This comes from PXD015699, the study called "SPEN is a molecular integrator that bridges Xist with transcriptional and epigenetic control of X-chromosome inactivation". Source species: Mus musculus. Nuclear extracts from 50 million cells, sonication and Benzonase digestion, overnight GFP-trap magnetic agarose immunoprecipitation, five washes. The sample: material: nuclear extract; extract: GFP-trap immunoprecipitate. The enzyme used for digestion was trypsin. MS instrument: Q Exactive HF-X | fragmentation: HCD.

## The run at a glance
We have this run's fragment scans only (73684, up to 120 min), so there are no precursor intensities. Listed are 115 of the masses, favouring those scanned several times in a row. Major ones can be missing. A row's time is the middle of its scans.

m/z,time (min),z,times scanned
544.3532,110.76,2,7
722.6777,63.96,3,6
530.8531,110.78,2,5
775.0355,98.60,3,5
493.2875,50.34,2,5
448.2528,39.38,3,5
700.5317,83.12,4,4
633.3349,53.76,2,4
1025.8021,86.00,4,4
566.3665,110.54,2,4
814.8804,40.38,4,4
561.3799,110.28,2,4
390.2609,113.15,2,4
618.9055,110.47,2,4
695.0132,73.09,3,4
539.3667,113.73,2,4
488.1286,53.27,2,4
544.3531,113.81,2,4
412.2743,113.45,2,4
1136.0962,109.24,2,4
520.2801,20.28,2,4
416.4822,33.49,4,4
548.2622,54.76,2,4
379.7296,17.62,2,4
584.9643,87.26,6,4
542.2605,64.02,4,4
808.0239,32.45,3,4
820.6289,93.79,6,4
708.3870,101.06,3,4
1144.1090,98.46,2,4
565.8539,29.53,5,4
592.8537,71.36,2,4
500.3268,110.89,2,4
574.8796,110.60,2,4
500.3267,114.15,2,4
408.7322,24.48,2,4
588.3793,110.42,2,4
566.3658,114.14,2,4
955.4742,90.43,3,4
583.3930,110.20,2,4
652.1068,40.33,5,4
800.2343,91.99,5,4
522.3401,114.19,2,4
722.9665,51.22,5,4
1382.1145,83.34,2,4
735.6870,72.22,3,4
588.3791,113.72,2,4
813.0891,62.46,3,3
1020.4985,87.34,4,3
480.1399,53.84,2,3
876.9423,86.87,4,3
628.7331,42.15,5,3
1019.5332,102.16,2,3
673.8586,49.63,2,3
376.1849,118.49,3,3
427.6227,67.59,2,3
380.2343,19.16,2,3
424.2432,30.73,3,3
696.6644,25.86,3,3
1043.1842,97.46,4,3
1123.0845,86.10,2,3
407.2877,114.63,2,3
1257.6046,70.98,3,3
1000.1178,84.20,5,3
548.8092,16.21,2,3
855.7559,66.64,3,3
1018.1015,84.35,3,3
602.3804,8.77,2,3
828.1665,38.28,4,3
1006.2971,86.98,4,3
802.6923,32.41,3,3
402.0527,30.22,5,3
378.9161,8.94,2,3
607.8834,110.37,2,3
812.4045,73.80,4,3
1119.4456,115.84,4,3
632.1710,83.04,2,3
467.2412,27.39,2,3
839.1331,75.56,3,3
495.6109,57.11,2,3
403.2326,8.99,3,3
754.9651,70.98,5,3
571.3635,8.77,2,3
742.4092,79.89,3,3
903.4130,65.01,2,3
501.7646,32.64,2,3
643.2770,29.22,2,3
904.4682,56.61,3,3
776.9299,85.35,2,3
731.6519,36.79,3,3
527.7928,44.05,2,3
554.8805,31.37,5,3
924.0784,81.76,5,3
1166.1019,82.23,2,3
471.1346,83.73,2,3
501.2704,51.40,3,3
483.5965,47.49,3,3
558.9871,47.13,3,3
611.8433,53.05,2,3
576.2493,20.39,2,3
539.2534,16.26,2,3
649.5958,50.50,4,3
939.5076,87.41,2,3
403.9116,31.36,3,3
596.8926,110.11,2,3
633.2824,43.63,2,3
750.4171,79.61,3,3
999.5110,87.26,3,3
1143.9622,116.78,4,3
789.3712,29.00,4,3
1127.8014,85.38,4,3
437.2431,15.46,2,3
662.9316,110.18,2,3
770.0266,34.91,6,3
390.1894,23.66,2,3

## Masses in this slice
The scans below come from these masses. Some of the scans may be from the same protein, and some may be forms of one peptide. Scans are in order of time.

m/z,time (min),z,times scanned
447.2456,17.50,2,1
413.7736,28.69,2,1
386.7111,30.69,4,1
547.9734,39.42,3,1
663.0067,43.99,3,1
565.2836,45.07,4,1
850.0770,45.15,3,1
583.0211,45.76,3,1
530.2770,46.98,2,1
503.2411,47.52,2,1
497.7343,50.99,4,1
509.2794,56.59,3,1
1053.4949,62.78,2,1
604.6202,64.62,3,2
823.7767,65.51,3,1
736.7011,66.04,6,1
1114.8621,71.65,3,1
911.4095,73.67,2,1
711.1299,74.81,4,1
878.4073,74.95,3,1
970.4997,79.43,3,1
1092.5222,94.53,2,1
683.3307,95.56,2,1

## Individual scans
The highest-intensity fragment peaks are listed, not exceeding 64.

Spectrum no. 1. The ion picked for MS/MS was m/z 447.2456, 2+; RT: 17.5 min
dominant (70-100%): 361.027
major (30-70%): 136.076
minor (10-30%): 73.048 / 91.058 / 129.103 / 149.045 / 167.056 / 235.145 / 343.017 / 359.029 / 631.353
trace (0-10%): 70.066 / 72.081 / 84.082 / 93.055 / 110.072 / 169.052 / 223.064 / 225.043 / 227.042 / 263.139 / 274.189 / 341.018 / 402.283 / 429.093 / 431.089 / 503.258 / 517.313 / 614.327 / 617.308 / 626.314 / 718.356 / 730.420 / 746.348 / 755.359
Fragment assignments:
402.28 → y3 +VRK
517.31 → y4 +D
631.35 → y5 +N
730.42 → y6 +V
263.14 → b2 +YV
129.10 → y1-H2O
614.33 → y5-NH3
235.15 → a2
72.08 → imm(V)
84.08 → imm(K-NH3)
136.08 → imm(Y)
Peptide: YVNDVRK, 0.99

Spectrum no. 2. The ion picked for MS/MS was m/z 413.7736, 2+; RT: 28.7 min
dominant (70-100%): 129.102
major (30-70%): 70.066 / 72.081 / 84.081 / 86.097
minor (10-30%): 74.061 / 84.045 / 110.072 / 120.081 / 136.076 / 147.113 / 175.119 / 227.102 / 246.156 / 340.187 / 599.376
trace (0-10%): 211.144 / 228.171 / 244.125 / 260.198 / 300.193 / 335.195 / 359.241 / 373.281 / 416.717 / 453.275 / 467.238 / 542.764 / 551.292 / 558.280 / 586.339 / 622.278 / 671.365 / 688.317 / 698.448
Fragment assignments:
147.11 → y1 +K
260.20 → y2 +L
373.28 → y3 +I
599.38 → y5 +PE
300.19 → y5(2+)
698.45 → y6 +V
228.17 → b2 +KV
129.10 → y1-H2O
211.14 → b2-NH3
340.19 → internal PEI
453.28 → internal PEIL
70.07 → imm(P)
72.08 → imm(V)
84.05 → imm(E-H2O)
84.08 → imm(K-NH3)
86.10 → imm(L/I)
Peptide: KVPEILK, 0.98

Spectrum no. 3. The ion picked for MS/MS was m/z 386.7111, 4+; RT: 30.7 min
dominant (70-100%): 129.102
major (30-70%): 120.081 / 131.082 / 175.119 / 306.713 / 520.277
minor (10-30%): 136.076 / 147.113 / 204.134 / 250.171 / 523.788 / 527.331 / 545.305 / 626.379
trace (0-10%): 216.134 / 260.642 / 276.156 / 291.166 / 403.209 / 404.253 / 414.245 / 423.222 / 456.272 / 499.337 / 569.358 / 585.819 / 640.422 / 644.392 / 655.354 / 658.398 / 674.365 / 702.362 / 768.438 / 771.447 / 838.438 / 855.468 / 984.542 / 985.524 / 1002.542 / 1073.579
Fragment assignments:
147.11 → y1 +K
204.13 → y2 +G
291.17 → y3 +S
404.25 → y4 +L
655.35 → y6 +NH
768.44 → y7 +I
855.47 → y8 +S
1002.54 → y9 +F
1073.58 → y10 +A
585.82 → y11(2+) +P
129.10 → y1-H2O
838.44 → y8-NH3
985.52 → b10-H2O
131.08 → a2
120.08 → imm(F)
Peptide: SASKPAFSINHLSGK, 0.99
Likely also present: RKEILPFEK (3+), giving y2 276.16, b3 414.25, y3 423.22, y4 520.28, b4 527.33

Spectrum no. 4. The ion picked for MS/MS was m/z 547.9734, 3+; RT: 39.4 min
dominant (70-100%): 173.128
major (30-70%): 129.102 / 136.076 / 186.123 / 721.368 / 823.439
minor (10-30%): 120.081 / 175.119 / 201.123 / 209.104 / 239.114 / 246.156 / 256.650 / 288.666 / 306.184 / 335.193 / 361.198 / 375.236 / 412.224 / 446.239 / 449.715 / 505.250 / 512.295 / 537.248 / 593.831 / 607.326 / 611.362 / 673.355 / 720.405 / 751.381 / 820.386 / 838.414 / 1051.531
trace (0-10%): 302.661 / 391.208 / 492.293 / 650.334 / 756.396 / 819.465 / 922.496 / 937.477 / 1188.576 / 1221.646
Fragment assignments:
175.12 → y1 +R
375.24 → y3 +TV
512.30 → y4 +H
256.65 → y4(2+)
611.36 → y5 +V
306.18 → y5(2+)
823.44 → y7 +PD
412.22 → y7(2+)
1221.65 → y11
492.29 → b5
720.41 → b7 +VE
819.47 → b8 +V
756.40 → y14-NH3(2+)
Peptide: IVAHAVEVPDVHTVR, 0.99
Likely also present: SLPGVHNVSTLSDTSK (3+), giving b2 201.12, y3 335.19, y5 537.25, y6 650.33, y7 751.38, y8 838.41, y9 937.48, y10 1051.53, y11 1188.58

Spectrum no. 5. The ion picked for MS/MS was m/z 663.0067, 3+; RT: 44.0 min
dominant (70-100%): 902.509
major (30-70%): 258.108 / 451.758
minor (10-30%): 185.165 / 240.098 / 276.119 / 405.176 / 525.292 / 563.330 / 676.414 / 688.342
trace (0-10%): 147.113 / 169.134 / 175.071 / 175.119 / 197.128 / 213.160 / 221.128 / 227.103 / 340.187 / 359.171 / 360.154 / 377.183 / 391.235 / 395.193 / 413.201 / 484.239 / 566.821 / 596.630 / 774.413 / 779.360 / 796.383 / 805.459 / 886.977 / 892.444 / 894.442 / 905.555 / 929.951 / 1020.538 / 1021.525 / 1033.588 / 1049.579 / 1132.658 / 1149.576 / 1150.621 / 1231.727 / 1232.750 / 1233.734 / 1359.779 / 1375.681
Fragment assignments:
147.11 → y1 +K
779.36 → y7
892.44 → y8 +L
1020.54 → y9 +K
1149.58 → y10 +E
1375.68 → y12 +PE
688.34 → y12(2+)
796.38 → y14(2+) +TD
894.44 → y16(2+) +PV
596.63 → y16(3+)
929.95 → y17(2+) +A
484.24 → b9(2+)
Peptide: KAPVTDPEEKLGMDDLTK, 0.90
Likely also present: SSTFPELPYRK (2+), giving b2 175.07, b3 276.12, y4 563.33, y5 676.41, y6 805.46, y7 902.51, y8 1049.58, y9 1150.62

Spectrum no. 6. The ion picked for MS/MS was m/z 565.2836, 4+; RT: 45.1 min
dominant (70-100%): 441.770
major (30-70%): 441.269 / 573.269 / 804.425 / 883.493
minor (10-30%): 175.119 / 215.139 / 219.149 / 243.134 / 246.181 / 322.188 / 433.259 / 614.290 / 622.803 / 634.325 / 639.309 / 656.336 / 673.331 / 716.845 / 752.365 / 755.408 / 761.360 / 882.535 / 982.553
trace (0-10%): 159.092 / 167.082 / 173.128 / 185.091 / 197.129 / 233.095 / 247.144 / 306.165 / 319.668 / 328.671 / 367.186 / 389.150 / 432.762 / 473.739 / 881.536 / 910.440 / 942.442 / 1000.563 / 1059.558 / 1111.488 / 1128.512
Fragment assignments:
175.12 → y1 +R
322.19 → y2 +F
573.27 → y9(2+)
622.80 → y10(2+) +V
673.33 → y11(2+) +T
716.85 → y12(2+) +S
752.37 → y13(2+) +A
656.34 → b5
328.67 → b5(2+)
755.41 → b6 +V
1128.51 → y9-NH3
614.29 → y10-NH3(2+)
639.31 → b5-NH3
319.67 → b5-H2O(2+)
Peptide: QIREEVASTVSSSYRNEFR, 0.90
Likely also present: AGAEREFKGLGDCLVK (3+), giving y2 246.18, y6 634.33, b7 761.36, y8 804.43, b10 1059.56

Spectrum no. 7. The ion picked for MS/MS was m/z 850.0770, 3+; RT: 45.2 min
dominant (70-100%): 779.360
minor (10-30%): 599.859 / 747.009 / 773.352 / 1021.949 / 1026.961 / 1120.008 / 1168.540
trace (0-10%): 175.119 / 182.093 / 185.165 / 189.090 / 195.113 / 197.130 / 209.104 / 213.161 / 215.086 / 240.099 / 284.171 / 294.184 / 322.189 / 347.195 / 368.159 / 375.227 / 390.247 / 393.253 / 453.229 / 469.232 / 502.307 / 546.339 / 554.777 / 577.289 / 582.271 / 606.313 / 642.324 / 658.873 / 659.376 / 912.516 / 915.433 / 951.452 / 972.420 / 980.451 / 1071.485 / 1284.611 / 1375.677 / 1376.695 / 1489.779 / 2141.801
Fragment assignments:
284.17 → y2 +HK
606.31 → y10(2+)
972.42 → y16(2+)
1021.95 → y17(2+) +V
1071.49 → y18(2+) +V
1120.01 → y19(2+) +P
747.01 → y19(3+)
1168.54 → y20(2+) +P
779.36 → y20(3+)
213.16 → b2 +LV
185.17 → a2
294.18 → internal VPP
368.16 → internal TEH
393.25 → internal VPPV
Peptide: LVPPVVDDDEEEERQIGNTEHK, 0.90

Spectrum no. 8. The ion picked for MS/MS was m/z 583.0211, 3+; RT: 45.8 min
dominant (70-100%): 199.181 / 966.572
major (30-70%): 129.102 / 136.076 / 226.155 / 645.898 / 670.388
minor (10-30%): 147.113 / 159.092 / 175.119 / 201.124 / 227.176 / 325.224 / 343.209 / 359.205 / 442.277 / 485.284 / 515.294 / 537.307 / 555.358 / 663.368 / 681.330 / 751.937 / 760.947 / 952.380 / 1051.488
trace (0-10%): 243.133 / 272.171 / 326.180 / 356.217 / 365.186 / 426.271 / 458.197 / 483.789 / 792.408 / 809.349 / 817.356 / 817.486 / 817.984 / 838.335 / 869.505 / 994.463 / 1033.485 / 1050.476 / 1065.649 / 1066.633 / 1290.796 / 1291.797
Fragment assignments:
175.12 → y1 +R
343.21 → y3 +PA
442.28 → y4 +V
555.36 → y5 +L
670.39 → y6 +D
966.57 → y9 +PAK
483.79 → y9(2+)
1065.65 → y10 +V
1290.80 → y12 +PK
645.90 → y12(2+)
760.95 → y14(2+) +ET
817.49 → y15(2+) +I
227.18 → b2 +LI
356.22 → b3 +E
326.18 → y3-NH3
751.94 → y14-H2O(2+)
199.18 → a2
226.16 → internal PK
243.13 → internal IE
325.22 → internal PKV
426.27 → internal TPKV
817.98 → y15(2+) 13C
1291.80 → y12 13C
Peptide: LIETPKVPAKDLVPAR, 0.99

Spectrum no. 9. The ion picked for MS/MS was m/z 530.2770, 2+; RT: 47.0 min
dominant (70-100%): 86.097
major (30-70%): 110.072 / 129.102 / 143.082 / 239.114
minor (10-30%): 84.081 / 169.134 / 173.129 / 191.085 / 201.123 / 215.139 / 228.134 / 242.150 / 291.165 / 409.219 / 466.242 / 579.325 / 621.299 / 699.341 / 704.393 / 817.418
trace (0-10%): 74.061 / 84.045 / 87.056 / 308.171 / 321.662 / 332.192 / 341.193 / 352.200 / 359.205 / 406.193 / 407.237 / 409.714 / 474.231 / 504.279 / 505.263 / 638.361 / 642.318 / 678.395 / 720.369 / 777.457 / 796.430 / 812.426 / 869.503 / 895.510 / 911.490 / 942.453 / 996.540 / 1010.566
Fragment assignments:
359.21 → y3 +SPR
474.23 → y4 +D
621.30 → y5 +F
720.37 → y6 +V
817.42 → y7 +P
409.22 → y7(2+)
341.19 → y3-H2O
215.14 → a2
84.05 → imm(E-H2O)
86.10 → imm(L/I)
Peptide: LEPVFDSPR, 0.99

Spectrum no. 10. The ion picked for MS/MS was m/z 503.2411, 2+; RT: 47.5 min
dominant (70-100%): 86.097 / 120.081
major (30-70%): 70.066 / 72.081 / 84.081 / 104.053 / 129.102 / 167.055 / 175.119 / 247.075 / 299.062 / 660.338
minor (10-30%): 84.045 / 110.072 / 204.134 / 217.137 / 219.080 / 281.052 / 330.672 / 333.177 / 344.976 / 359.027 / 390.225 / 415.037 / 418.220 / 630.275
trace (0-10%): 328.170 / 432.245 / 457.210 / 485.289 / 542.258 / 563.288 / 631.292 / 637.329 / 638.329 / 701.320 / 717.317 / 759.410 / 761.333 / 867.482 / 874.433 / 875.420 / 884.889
Fragment assignments:
204.13 → y2 +GK
333.18 → y3 +E
432.25 → y4 +V
563.29 → y5 +M
660.34 → y6 +P
330.67 → y6(2+)
759.41 → y7 +V
874.43 → y8 +D
247.08 → b2 +MD
129.10 → y1-H2O
219.08 → a2
328.17 → internal VPM
457.21 → internal PMVE
70.07 → imm(P)
72.08 → imm(V)
84.05 → imm(E-H2O)
84.08 → imm(K-NH3)
104.05 → imm(M)
Peptide: MDVPMVEGK, 0.99

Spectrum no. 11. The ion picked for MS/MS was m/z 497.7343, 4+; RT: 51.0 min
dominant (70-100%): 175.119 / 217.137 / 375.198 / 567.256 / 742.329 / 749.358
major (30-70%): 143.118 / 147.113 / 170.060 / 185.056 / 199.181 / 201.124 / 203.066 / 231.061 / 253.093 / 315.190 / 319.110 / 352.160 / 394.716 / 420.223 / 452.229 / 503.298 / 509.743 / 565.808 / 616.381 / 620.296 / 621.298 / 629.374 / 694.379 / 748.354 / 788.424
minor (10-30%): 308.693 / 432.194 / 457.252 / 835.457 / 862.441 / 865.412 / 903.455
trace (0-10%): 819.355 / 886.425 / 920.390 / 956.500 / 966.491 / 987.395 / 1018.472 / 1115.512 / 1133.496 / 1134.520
Fragment assignments:
147.11 → y1 +K
375.20 → y4 +GGN
503.30 → y5 +K
616.38 → y6 +L
308.69 → y6(2+)
788.42 → y8 +GD
394.72 → y8(2+)
903.46 → y9 +D
452.23 → y9(2+)
1018.47 → y10 +D
509.74 → y10(2+)
1133.50 → y11 +D
567.26 → y11(2+)
352.16 → b3 +VDH
742.33 → b6 +FWG
886.43 → y9-NH3
Peptide: VDHFWGLDDDGDLKGGNK, 0.99

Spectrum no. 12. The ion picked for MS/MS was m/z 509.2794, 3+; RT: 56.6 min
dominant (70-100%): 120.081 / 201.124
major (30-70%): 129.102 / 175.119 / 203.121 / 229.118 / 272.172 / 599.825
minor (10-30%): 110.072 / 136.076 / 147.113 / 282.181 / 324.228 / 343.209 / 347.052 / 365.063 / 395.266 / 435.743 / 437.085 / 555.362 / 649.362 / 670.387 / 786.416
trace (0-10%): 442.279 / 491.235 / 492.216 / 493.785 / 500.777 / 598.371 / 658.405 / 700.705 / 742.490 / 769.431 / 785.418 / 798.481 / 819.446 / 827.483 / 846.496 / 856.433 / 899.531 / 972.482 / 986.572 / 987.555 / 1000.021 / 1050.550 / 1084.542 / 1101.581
Fragment assignments:
175.12 → y1 +R
343.21 → y3 +PA
442.28 → y4 +V
555.36 → y5 +L
670.39 → y6 +D
798.48 → y7 +K
899.53 → y8 +T
986.57 → y9 +S
493.79 → y9(2+)
1101.58 → y10 +D
599.83 → y11(2+) +P
649.36 → y12(2+) +V
229.12 → b2 +DL
856.43 → b8
1084.54 → b10 +DL
201.12 → a2
Peptide: DLVPDSTKDLVPAR, 0.99

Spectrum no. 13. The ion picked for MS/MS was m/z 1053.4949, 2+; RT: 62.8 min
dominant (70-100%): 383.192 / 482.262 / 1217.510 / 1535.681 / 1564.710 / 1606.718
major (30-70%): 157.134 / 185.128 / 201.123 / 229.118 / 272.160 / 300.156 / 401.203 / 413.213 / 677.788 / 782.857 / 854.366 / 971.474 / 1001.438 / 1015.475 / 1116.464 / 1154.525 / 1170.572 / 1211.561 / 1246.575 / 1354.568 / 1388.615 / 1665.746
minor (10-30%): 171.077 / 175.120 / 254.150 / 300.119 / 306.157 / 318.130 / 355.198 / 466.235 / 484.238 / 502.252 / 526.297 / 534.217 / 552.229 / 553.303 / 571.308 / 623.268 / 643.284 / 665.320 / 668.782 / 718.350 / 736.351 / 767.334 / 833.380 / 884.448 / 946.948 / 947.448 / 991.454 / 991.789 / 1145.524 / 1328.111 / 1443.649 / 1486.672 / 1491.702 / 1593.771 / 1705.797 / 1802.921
Fragment assignments:
413.21 → y3 +HEK
526.30 → y4 +I
884.45 → y7 +TQE
971.47 → y8 +S
1170.57 → y10 +AQ
1388.62 → y12 +CD
1535.68 → y13 +F
1606.72 → y14 +A
1705.80 → y15 +V
229.12 → b2 +DL
300.16 → b3 +A
401.20 → b4 +T
571.31 → b6 +VA
383.19 → b4-H2O
482.26 → b5-H2O
553.30 → b6-H2O
201.12 → a2
272.16 → a3
Peptide: DLATVAFCDAQSTQEIHEK, 0.99
Likely also present: LASTEYAIYDHNITPLHTDFSGSSTERM (3+), giving b2 185.13, y2 306.16, b5 502.25, b7 736.35, y7 767.33, y8 854.37, y9 1001.44, y10 1116.46, y11 1217.51, y12 1354.57, b13 1491.70, y14 1564.71, y15 1665.75

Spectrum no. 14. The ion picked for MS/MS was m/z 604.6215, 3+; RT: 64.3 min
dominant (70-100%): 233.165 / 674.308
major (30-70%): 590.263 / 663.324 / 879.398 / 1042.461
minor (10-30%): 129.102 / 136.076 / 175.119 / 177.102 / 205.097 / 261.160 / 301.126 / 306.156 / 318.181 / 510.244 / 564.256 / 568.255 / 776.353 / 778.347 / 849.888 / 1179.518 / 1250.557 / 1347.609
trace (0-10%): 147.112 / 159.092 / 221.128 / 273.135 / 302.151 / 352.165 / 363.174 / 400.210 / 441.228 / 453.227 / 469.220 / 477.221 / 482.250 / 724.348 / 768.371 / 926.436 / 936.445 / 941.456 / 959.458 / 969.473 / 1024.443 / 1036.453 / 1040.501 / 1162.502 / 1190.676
Fragment assignments:
175.12 → y1 +R
477.22 → y4 +NMG
564.26 → y5 +S
663.32 → y6 +V
778.35 → y7 +D
879.40 → y8 +T
1042.46 → y9 +Y
1179.52 → y10 +H
590.26 → y10(2+)
1250.56 → y11 +A
1347.61 → y12 +P
674.31 → y12(2+)
776.35 → y14(2+) +GF
849.89 → y15(2+) +F
261.16 → b2 +IF
318.18 → b3 +G
1024.44 → y9-H2O
1162.50 → y10-NH3
233.17 → a2
177.10 → internal FG-CO
205.10 → internal FG
302.15 → internal GFP
306.16 → internal PAH
352.17 → internal FGF
453.23 → internal FPAH
469.22 → internal PAHY
136.08 → imm(Y)
Peptide: IFGFPAHYTDVSNMGR, 0.99

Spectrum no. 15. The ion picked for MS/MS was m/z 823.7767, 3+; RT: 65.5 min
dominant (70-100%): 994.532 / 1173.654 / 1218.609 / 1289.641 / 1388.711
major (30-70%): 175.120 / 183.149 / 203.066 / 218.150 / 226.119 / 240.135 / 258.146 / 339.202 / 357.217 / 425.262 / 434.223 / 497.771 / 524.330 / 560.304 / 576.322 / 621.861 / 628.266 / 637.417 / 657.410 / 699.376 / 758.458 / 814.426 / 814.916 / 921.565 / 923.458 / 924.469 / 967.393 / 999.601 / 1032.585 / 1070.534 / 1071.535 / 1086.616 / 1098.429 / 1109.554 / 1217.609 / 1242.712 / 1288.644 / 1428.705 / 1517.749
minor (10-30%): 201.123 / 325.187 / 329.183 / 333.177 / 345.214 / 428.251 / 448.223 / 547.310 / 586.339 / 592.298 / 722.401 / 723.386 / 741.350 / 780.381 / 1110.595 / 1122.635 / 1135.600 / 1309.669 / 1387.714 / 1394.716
Fragment assignments:
175.12 → y1 +R
657.41 → y7
758.46 → y8 +T
999.60 → y11 +GAL
1086.62 → y12 +S
1173.65 → y13 +S
699.38 → b6
592.30 → b10(2+)
Peptide: LRGKEDPWNSISSGALTGAVLAAR, 0.90

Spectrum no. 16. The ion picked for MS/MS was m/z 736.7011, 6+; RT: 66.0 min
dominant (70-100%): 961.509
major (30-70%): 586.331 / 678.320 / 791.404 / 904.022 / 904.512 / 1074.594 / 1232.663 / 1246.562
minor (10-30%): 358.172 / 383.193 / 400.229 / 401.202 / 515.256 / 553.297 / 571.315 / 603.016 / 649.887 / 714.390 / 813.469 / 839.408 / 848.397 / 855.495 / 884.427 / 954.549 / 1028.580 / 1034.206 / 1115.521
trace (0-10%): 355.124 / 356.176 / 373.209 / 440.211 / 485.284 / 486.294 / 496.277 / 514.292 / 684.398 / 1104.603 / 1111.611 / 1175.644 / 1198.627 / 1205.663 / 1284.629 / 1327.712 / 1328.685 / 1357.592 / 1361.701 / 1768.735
Fragment assignments:
649.89 → y10(2+)
855.50 → y14(2+)
904.02 → y15(2+) +P
603.02 → y15(3+)
954.55 → y16(2+) +T
1034.21 → y25(3+)
358.17 → b3 +TQQ
440.21 → b4-NH3
Peptide: TQQVEQDMFAHPYQYELDHFTPPQSVLQRPKPQLYR, 0.60

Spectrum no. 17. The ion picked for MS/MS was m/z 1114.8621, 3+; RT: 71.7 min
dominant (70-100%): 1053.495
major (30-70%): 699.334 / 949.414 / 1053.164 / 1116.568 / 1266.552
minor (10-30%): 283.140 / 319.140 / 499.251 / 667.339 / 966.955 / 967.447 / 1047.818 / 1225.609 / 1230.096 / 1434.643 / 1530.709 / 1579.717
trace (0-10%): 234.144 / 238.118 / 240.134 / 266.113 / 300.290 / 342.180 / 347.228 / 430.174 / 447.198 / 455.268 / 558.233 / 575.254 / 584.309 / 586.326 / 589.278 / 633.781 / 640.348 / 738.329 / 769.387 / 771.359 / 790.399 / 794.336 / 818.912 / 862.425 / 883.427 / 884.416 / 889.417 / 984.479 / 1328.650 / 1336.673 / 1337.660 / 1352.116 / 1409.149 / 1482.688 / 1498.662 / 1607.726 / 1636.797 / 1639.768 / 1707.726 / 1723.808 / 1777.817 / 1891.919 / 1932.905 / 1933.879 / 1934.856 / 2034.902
Fragment assignments:
319.14 → y2 +YH
447.20 → y3 +Q
575.25 → y4 +Q
738.33 → y5 +Y
949.41 → y7 +PN
1266.55 → y10 +PGY
633.78 → y10(2+)
1434.64 → y12 +PA
1707.73 → y15 +EGS
1932.91 → y17 +PK
966.96 → y17(2+)
1230.10 → y22(2+)
1352.12 → y24(2+) +ED
1530.71 → y27(2+) +PFL
1053.16 → y28(3+) +P
283.14 → b3 +NAP
640.35 → b6 +PFL
769.39 → b7 +E
884.42 → b8 +D
430.17 → y3-NH3
558.23 → y4-NH3
266.11 → b3-NH3
1891.92 → b18-NH3
342.18 → internal PPF
455.27 → internal PPFL
499.25 → internal PKEGS
584.31 → internal PPFLE
699.33 → internal PPFLED
1053.50 → y28(3+) 13C
Peptide: NAPPFLEDPSQLTPKEGSPAPGYPNYQQYH, 0.90

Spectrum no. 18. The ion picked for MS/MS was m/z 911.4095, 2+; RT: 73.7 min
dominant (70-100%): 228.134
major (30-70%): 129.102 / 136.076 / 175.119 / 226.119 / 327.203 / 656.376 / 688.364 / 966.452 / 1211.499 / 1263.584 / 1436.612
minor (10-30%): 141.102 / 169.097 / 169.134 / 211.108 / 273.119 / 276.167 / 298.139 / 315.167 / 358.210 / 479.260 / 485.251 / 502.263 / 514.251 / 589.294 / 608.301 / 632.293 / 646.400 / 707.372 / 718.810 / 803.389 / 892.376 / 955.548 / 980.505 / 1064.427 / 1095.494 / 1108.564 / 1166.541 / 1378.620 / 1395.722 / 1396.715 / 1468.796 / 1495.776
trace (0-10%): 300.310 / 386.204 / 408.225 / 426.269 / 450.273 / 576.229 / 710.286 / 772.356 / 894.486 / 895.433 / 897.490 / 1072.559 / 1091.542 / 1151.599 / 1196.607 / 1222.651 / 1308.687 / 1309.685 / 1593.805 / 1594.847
Fragment assignments:
175.12 → y1 +R
485.25 → y3 +FY
892.38 → y6 +EYD
1064.43 → y8 +GD
1211.50 → y9 +F
1436.61 → y11 +PQ
718.81 → y11(2+)
273.12 → b4
386.20 → b5 +L
358.21 → a5
315.17 → internal SGGL
136.08 → imm(Y)
Peptide: ASGGLPQFGDEYDFYR, 0.90
Likely also present: VQVVSSLQSSVVEAFNK (2+), giving b2 228.13, b3 327.20, y3 408.23, b4 426.27, y4 479.26, y5 608.30, y6 707.37, y9 980.51, y10 1108.56, y12 1308.69

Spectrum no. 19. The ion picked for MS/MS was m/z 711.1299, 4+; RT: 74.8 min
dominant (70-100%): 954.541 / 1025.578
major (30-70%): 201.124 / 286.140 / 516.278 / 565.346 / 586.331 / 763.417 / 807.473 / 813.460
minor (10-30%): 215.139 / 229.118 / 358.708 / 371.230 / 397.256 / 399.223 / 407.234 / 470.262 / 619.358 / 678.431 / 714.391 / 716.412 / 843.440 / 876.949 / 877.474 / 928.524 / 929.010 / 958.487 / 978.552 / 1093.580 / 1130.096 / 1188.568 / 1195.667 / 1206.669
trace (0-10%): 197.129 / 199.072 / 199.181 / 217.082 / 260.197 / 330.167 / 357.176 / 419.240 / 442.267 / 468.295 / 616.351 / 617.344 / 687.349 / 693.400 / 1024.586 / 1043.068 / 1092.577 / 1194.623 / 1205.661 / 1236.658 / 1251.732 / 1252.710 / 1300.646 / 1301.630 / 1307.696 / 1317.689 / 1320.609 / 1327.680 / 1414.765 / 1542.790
Fragment assignments:
619.36 → y5
716.41 → y6 +P
358.71 → y6(2+)
813.46 → y7 +P
407.23 → y7(2+)
1300.65 → b10
876.95 → b14(2+)
958.49 → b15(2+) +Y
Peptide: KPEKEEFFHQELPLYIPPPIFSR, 0.90

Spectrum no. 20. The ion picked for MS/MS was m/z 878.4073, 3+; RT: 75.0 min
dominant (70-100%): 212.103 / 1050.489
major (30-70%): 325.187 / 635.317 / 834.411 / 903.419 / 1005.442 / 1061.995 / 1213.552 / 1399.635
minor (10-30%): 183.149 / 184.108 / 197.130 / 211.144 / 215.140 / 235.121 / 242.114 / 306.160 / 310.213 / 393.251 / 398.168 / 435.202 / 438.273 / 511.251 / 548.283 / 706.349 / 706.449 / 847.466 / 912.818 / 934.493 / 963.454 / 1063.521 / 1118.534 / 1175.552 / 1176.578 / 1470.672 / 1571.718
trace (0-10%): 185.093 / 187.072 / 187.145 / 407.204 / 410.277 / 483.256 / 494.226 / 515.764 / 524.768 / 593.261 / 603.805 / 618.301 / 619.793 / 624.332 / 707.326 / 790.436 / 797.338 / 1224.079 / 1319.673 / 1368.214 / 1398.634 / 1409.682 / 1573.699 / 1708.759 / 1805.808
Fragment assignments:
306.16 → y2 +MR
435.20 → y3 +E
548.28 → y4 +L
635.32 → y5 +S
706.35 → y6 +A
834.41 → y7 +Q
963.45 → y8 +E
1050.49 → y9 +S
1213.55 → y10 +Y
1399.64 → y11 +W
1470.67 → y12 +A
1571.72 → y13 +T
1708.76 → y14 +H
1805.81 → y15 +P
903.42 → y15(2+)
1005.44 → y17(2+) +CT
1062.00 → y18(2+) +I
1118.53 → y19(2+) +L
1175.55 → y20(2+) +N
1224.08 → y21(2+) +P
187.07 → b2 +DA
398.17 → b4 +PN
511.25 → b5 +L
624.33 → b6 +I
618.30 → y5-NH3
494.23 → b5-NH3
483.26 → a5
184.11 → internal PN-CO
212.10 → internal PN
235.12 → internal PH
325.19 → internal PNL
407.20 → internal PHTA
438.27 → internal PNLI
Peptide: DAPNLICTPHTAWYSEQASLEMR, 0.99

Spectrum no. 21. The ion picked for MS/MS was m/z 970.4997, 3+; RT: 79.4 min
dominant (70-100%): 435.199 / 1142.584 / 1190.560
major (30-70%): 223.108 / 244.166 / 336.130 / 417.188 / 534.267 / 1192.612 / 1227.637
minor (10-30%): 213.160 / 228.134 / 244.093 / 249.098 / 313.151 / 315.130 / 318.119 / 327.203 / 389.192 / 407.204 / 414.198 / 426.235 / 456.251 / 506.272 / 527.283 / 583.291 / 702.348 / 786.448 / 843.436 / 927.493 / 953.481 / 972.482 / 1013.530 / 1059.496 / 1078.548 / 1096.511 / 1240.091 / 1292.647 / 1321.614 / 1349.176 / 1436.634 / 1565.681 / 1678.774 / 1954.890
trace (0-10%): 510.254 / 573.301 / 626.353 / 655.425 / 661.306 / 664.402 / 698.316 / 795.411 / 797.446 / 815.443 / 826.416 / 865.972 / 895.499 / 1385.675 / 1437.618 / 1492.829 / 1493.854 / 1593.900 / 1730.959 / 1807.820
Fragment assignments:
664.40 → y5
1492.83 → y12
1593.90 → y13 +T
797.45 → y13(2+)
1730.96 → y14 +H
865.97 → y14(2+)
1078.55 → y17(2+) +MMY
1142.58 → y19(2+) +GA
1227.64 → y21(2+) +AV
1349.18 → y23(2+) +NE
213.16 → b2 +VL
327.20 → b3 +N
456.25 → b4 +E
527.28 → b5 +A
626.35 → b6 +V
510.25 → b5-NH3
228.13 → internal AVG
315.13 → internal NEA
414.20 → internal NEAV
Peptide: VLNEAVGAMMYHTITLTREDLEKFK, 0.90

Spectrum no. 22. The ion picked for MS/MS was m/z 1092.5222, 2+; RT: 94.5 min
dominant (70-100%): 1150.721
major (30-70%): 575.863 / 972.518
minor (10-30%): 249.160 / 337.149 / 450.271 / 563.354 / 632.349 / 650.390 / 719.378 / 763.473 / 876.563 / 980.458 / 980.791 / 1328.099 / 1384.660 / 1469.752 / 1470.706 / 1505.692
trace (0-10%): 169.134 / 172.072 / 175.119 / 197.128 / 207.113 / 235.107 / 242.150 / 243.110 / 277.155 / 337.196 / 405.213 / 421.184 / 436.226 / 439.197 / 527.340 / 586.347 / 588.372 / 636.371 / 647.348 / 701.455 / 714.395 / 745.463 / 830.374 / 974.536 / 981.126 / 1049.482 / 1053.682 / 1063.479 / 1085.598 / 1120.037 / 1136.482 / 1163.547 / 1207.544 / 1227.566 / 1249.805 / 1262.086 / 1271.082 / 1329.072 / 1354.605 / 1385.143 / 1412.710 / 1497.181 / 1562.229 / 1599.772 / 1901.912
Fragment assignments:
337.15 → y3 +CSK
436.23 → y4 +V
632.35 → y6 +PV
719.38 → y7 +S
972.52 → y10 +PGV
1085.60 → y11 +L
1412.71 → y14 +PDD
1469.75 → y15 +G
235.11 → b2 +SF
439.20 → b4 +FG
421.18 → b4-H2O
207.11 → a2
Peptide: SFFGFEGPDDLPGVSPVVCSK, 0.99

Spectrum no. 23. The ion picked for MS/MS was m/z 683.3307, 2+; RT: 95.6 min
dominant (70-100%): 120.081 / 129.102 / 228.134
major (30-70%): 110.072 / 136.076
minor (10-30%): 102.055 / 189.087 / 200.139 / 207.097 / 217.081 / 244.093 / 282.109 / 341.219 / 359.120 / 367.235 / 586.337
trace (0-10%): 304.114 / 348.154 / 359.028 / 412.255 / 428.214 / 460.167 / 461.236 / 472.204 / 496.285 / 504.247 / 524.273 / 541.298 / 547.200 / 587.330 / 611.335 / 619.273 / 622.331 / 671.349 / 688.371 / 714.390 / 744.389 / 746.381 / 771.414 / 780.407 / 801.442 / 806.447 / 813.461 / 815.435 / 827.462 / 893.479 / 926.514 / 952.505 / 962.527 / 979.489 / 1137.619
Fragment assignments:
207.10 → y2 +TS
228.13 → b2 +LN
341.22 → b3 +L
412.26 → b4 +A
541.30 → b5 +E
688.37 → b6 +F
189.09 → y2-H2O
304.11 → y3-H2O
547.20 → y5-H2O
524.27 → b5-NH3
200.14 → a2
217.08 → internal DT
244.09 → internal NE
348.15 → internal AEF
359.12 → internal NED
428.21 → internal NLAE
460.17 → internal NEDT
461.24 → internal LAEF
472.20 → internal LNED
504.25 → internal EFLN
102.06 → imm(E)
120.08 → imm(F)
Peptide: LNLAEFLNEDTS, 0.99

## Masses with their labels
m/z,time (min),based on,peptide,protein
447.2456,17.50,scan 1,YVNDVRK,Dnmt3b
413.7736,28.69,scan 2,KVPEILK,Cdca5
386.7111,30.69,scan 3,SASKPAFSINHLSGK,Sun1
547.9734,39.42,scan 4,IVAHAVEVPDVHTVR,Cdca5
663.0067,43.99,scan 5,KAPVTDPEEKLGMDDLTK,Pds5b
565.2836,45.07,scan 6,QIREEVASTVSSSYRNEFR,Map6
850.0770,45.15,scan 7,LVPPVVDDDEEEERQIGNTEHK,Pds5b
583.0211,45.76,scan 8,LIETPKVPAKDLVPAR,Cdca5
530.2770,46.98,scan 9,LEPVFDSPR,Sun1
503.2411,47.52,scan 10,MDVPMVEGK,P33monox
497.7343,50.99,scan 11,VDHFWGLDDDGDLKGGNK,Sun1
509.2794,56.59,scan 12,DLVPDSTKDLVPAR,Cdca5
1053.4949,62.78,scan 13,DLATVAFCDAQSTQEIHEK,Ctbp2
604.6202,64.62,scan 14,IFGFPAHYTDVSNMGR,Dnmt3b
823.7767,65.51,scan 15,LRGKEDPWNSISSGALTGAVLAAR,Timm17b
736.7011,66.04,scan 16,TQQVEQDMFAHPYQYELDHFTPPQSVLQRPKPQLYR (uncertain),"Exosc10, if the peptide is right"
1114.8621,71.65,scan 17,NAPPFLEDPSQLTPKEGSPAPGYPNYQQYH,Timm17b
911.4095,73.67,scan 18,ASGGLPQFGDEYDFYR,Exosc10
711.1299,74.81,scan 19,KPEKEEFFHQELPLYIPPPIFSR,Gtf3c5
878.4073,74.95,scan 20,DAPNLICTPHTAWYSEQASLEMR,Ctbp2
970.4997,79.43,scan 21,VLNEAVGAMMYHTITLTREDLEKFK,Ctbp2
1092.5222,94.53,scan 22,SFFGFEGPDDLPGVSPVVCSK,Cdca5
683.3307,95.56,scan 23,LNLAEFLNEDTS,Ncapg

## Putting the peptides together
- Scans 1 and 14: 2 peptides of DNA (cytosine-5)-methyltransferase 3B (Dnmt3b, O88509). These scans cover residues 630-636 and 814-829 of its 859 residues.
- Scans 2, 4, 8, 12 and 22: 5 peptides of Sororin (Cdca5, Q9CPY3). These scans cover residues 62-76, 164-200, 203-216 and 233-239 of its 264 residues.
- Scans 3, 9 and 11: 3 peptides of SUN domain-containing protein 1 (Sun1, Q9D666). These scans cover residues 42-50, 97-111 and 147-164 of its 913 residues.
- Scans 5 and 7: 2 peptides of Sister chromatid cohesion protein PDS5 homolog B (Pds5b, Q4VA53). These scans cover residues 1217-1234 and 1317-1338 of its 1446 residues.
- Scans 13, 20 and 21: 3 peptides of C-terminal-binding protein 2 (Ctbp2, P56546). These scans cover residues 53-96 and 312-334 of its 445 residues.
- Scans 15 and 17: 2 peptides of Mitochondrial import inner membrane translocase subunit Tim17-B (Timm17b, Q9Z0V7). These scans cover residues 83-106 and 143-172 of its 172 residues.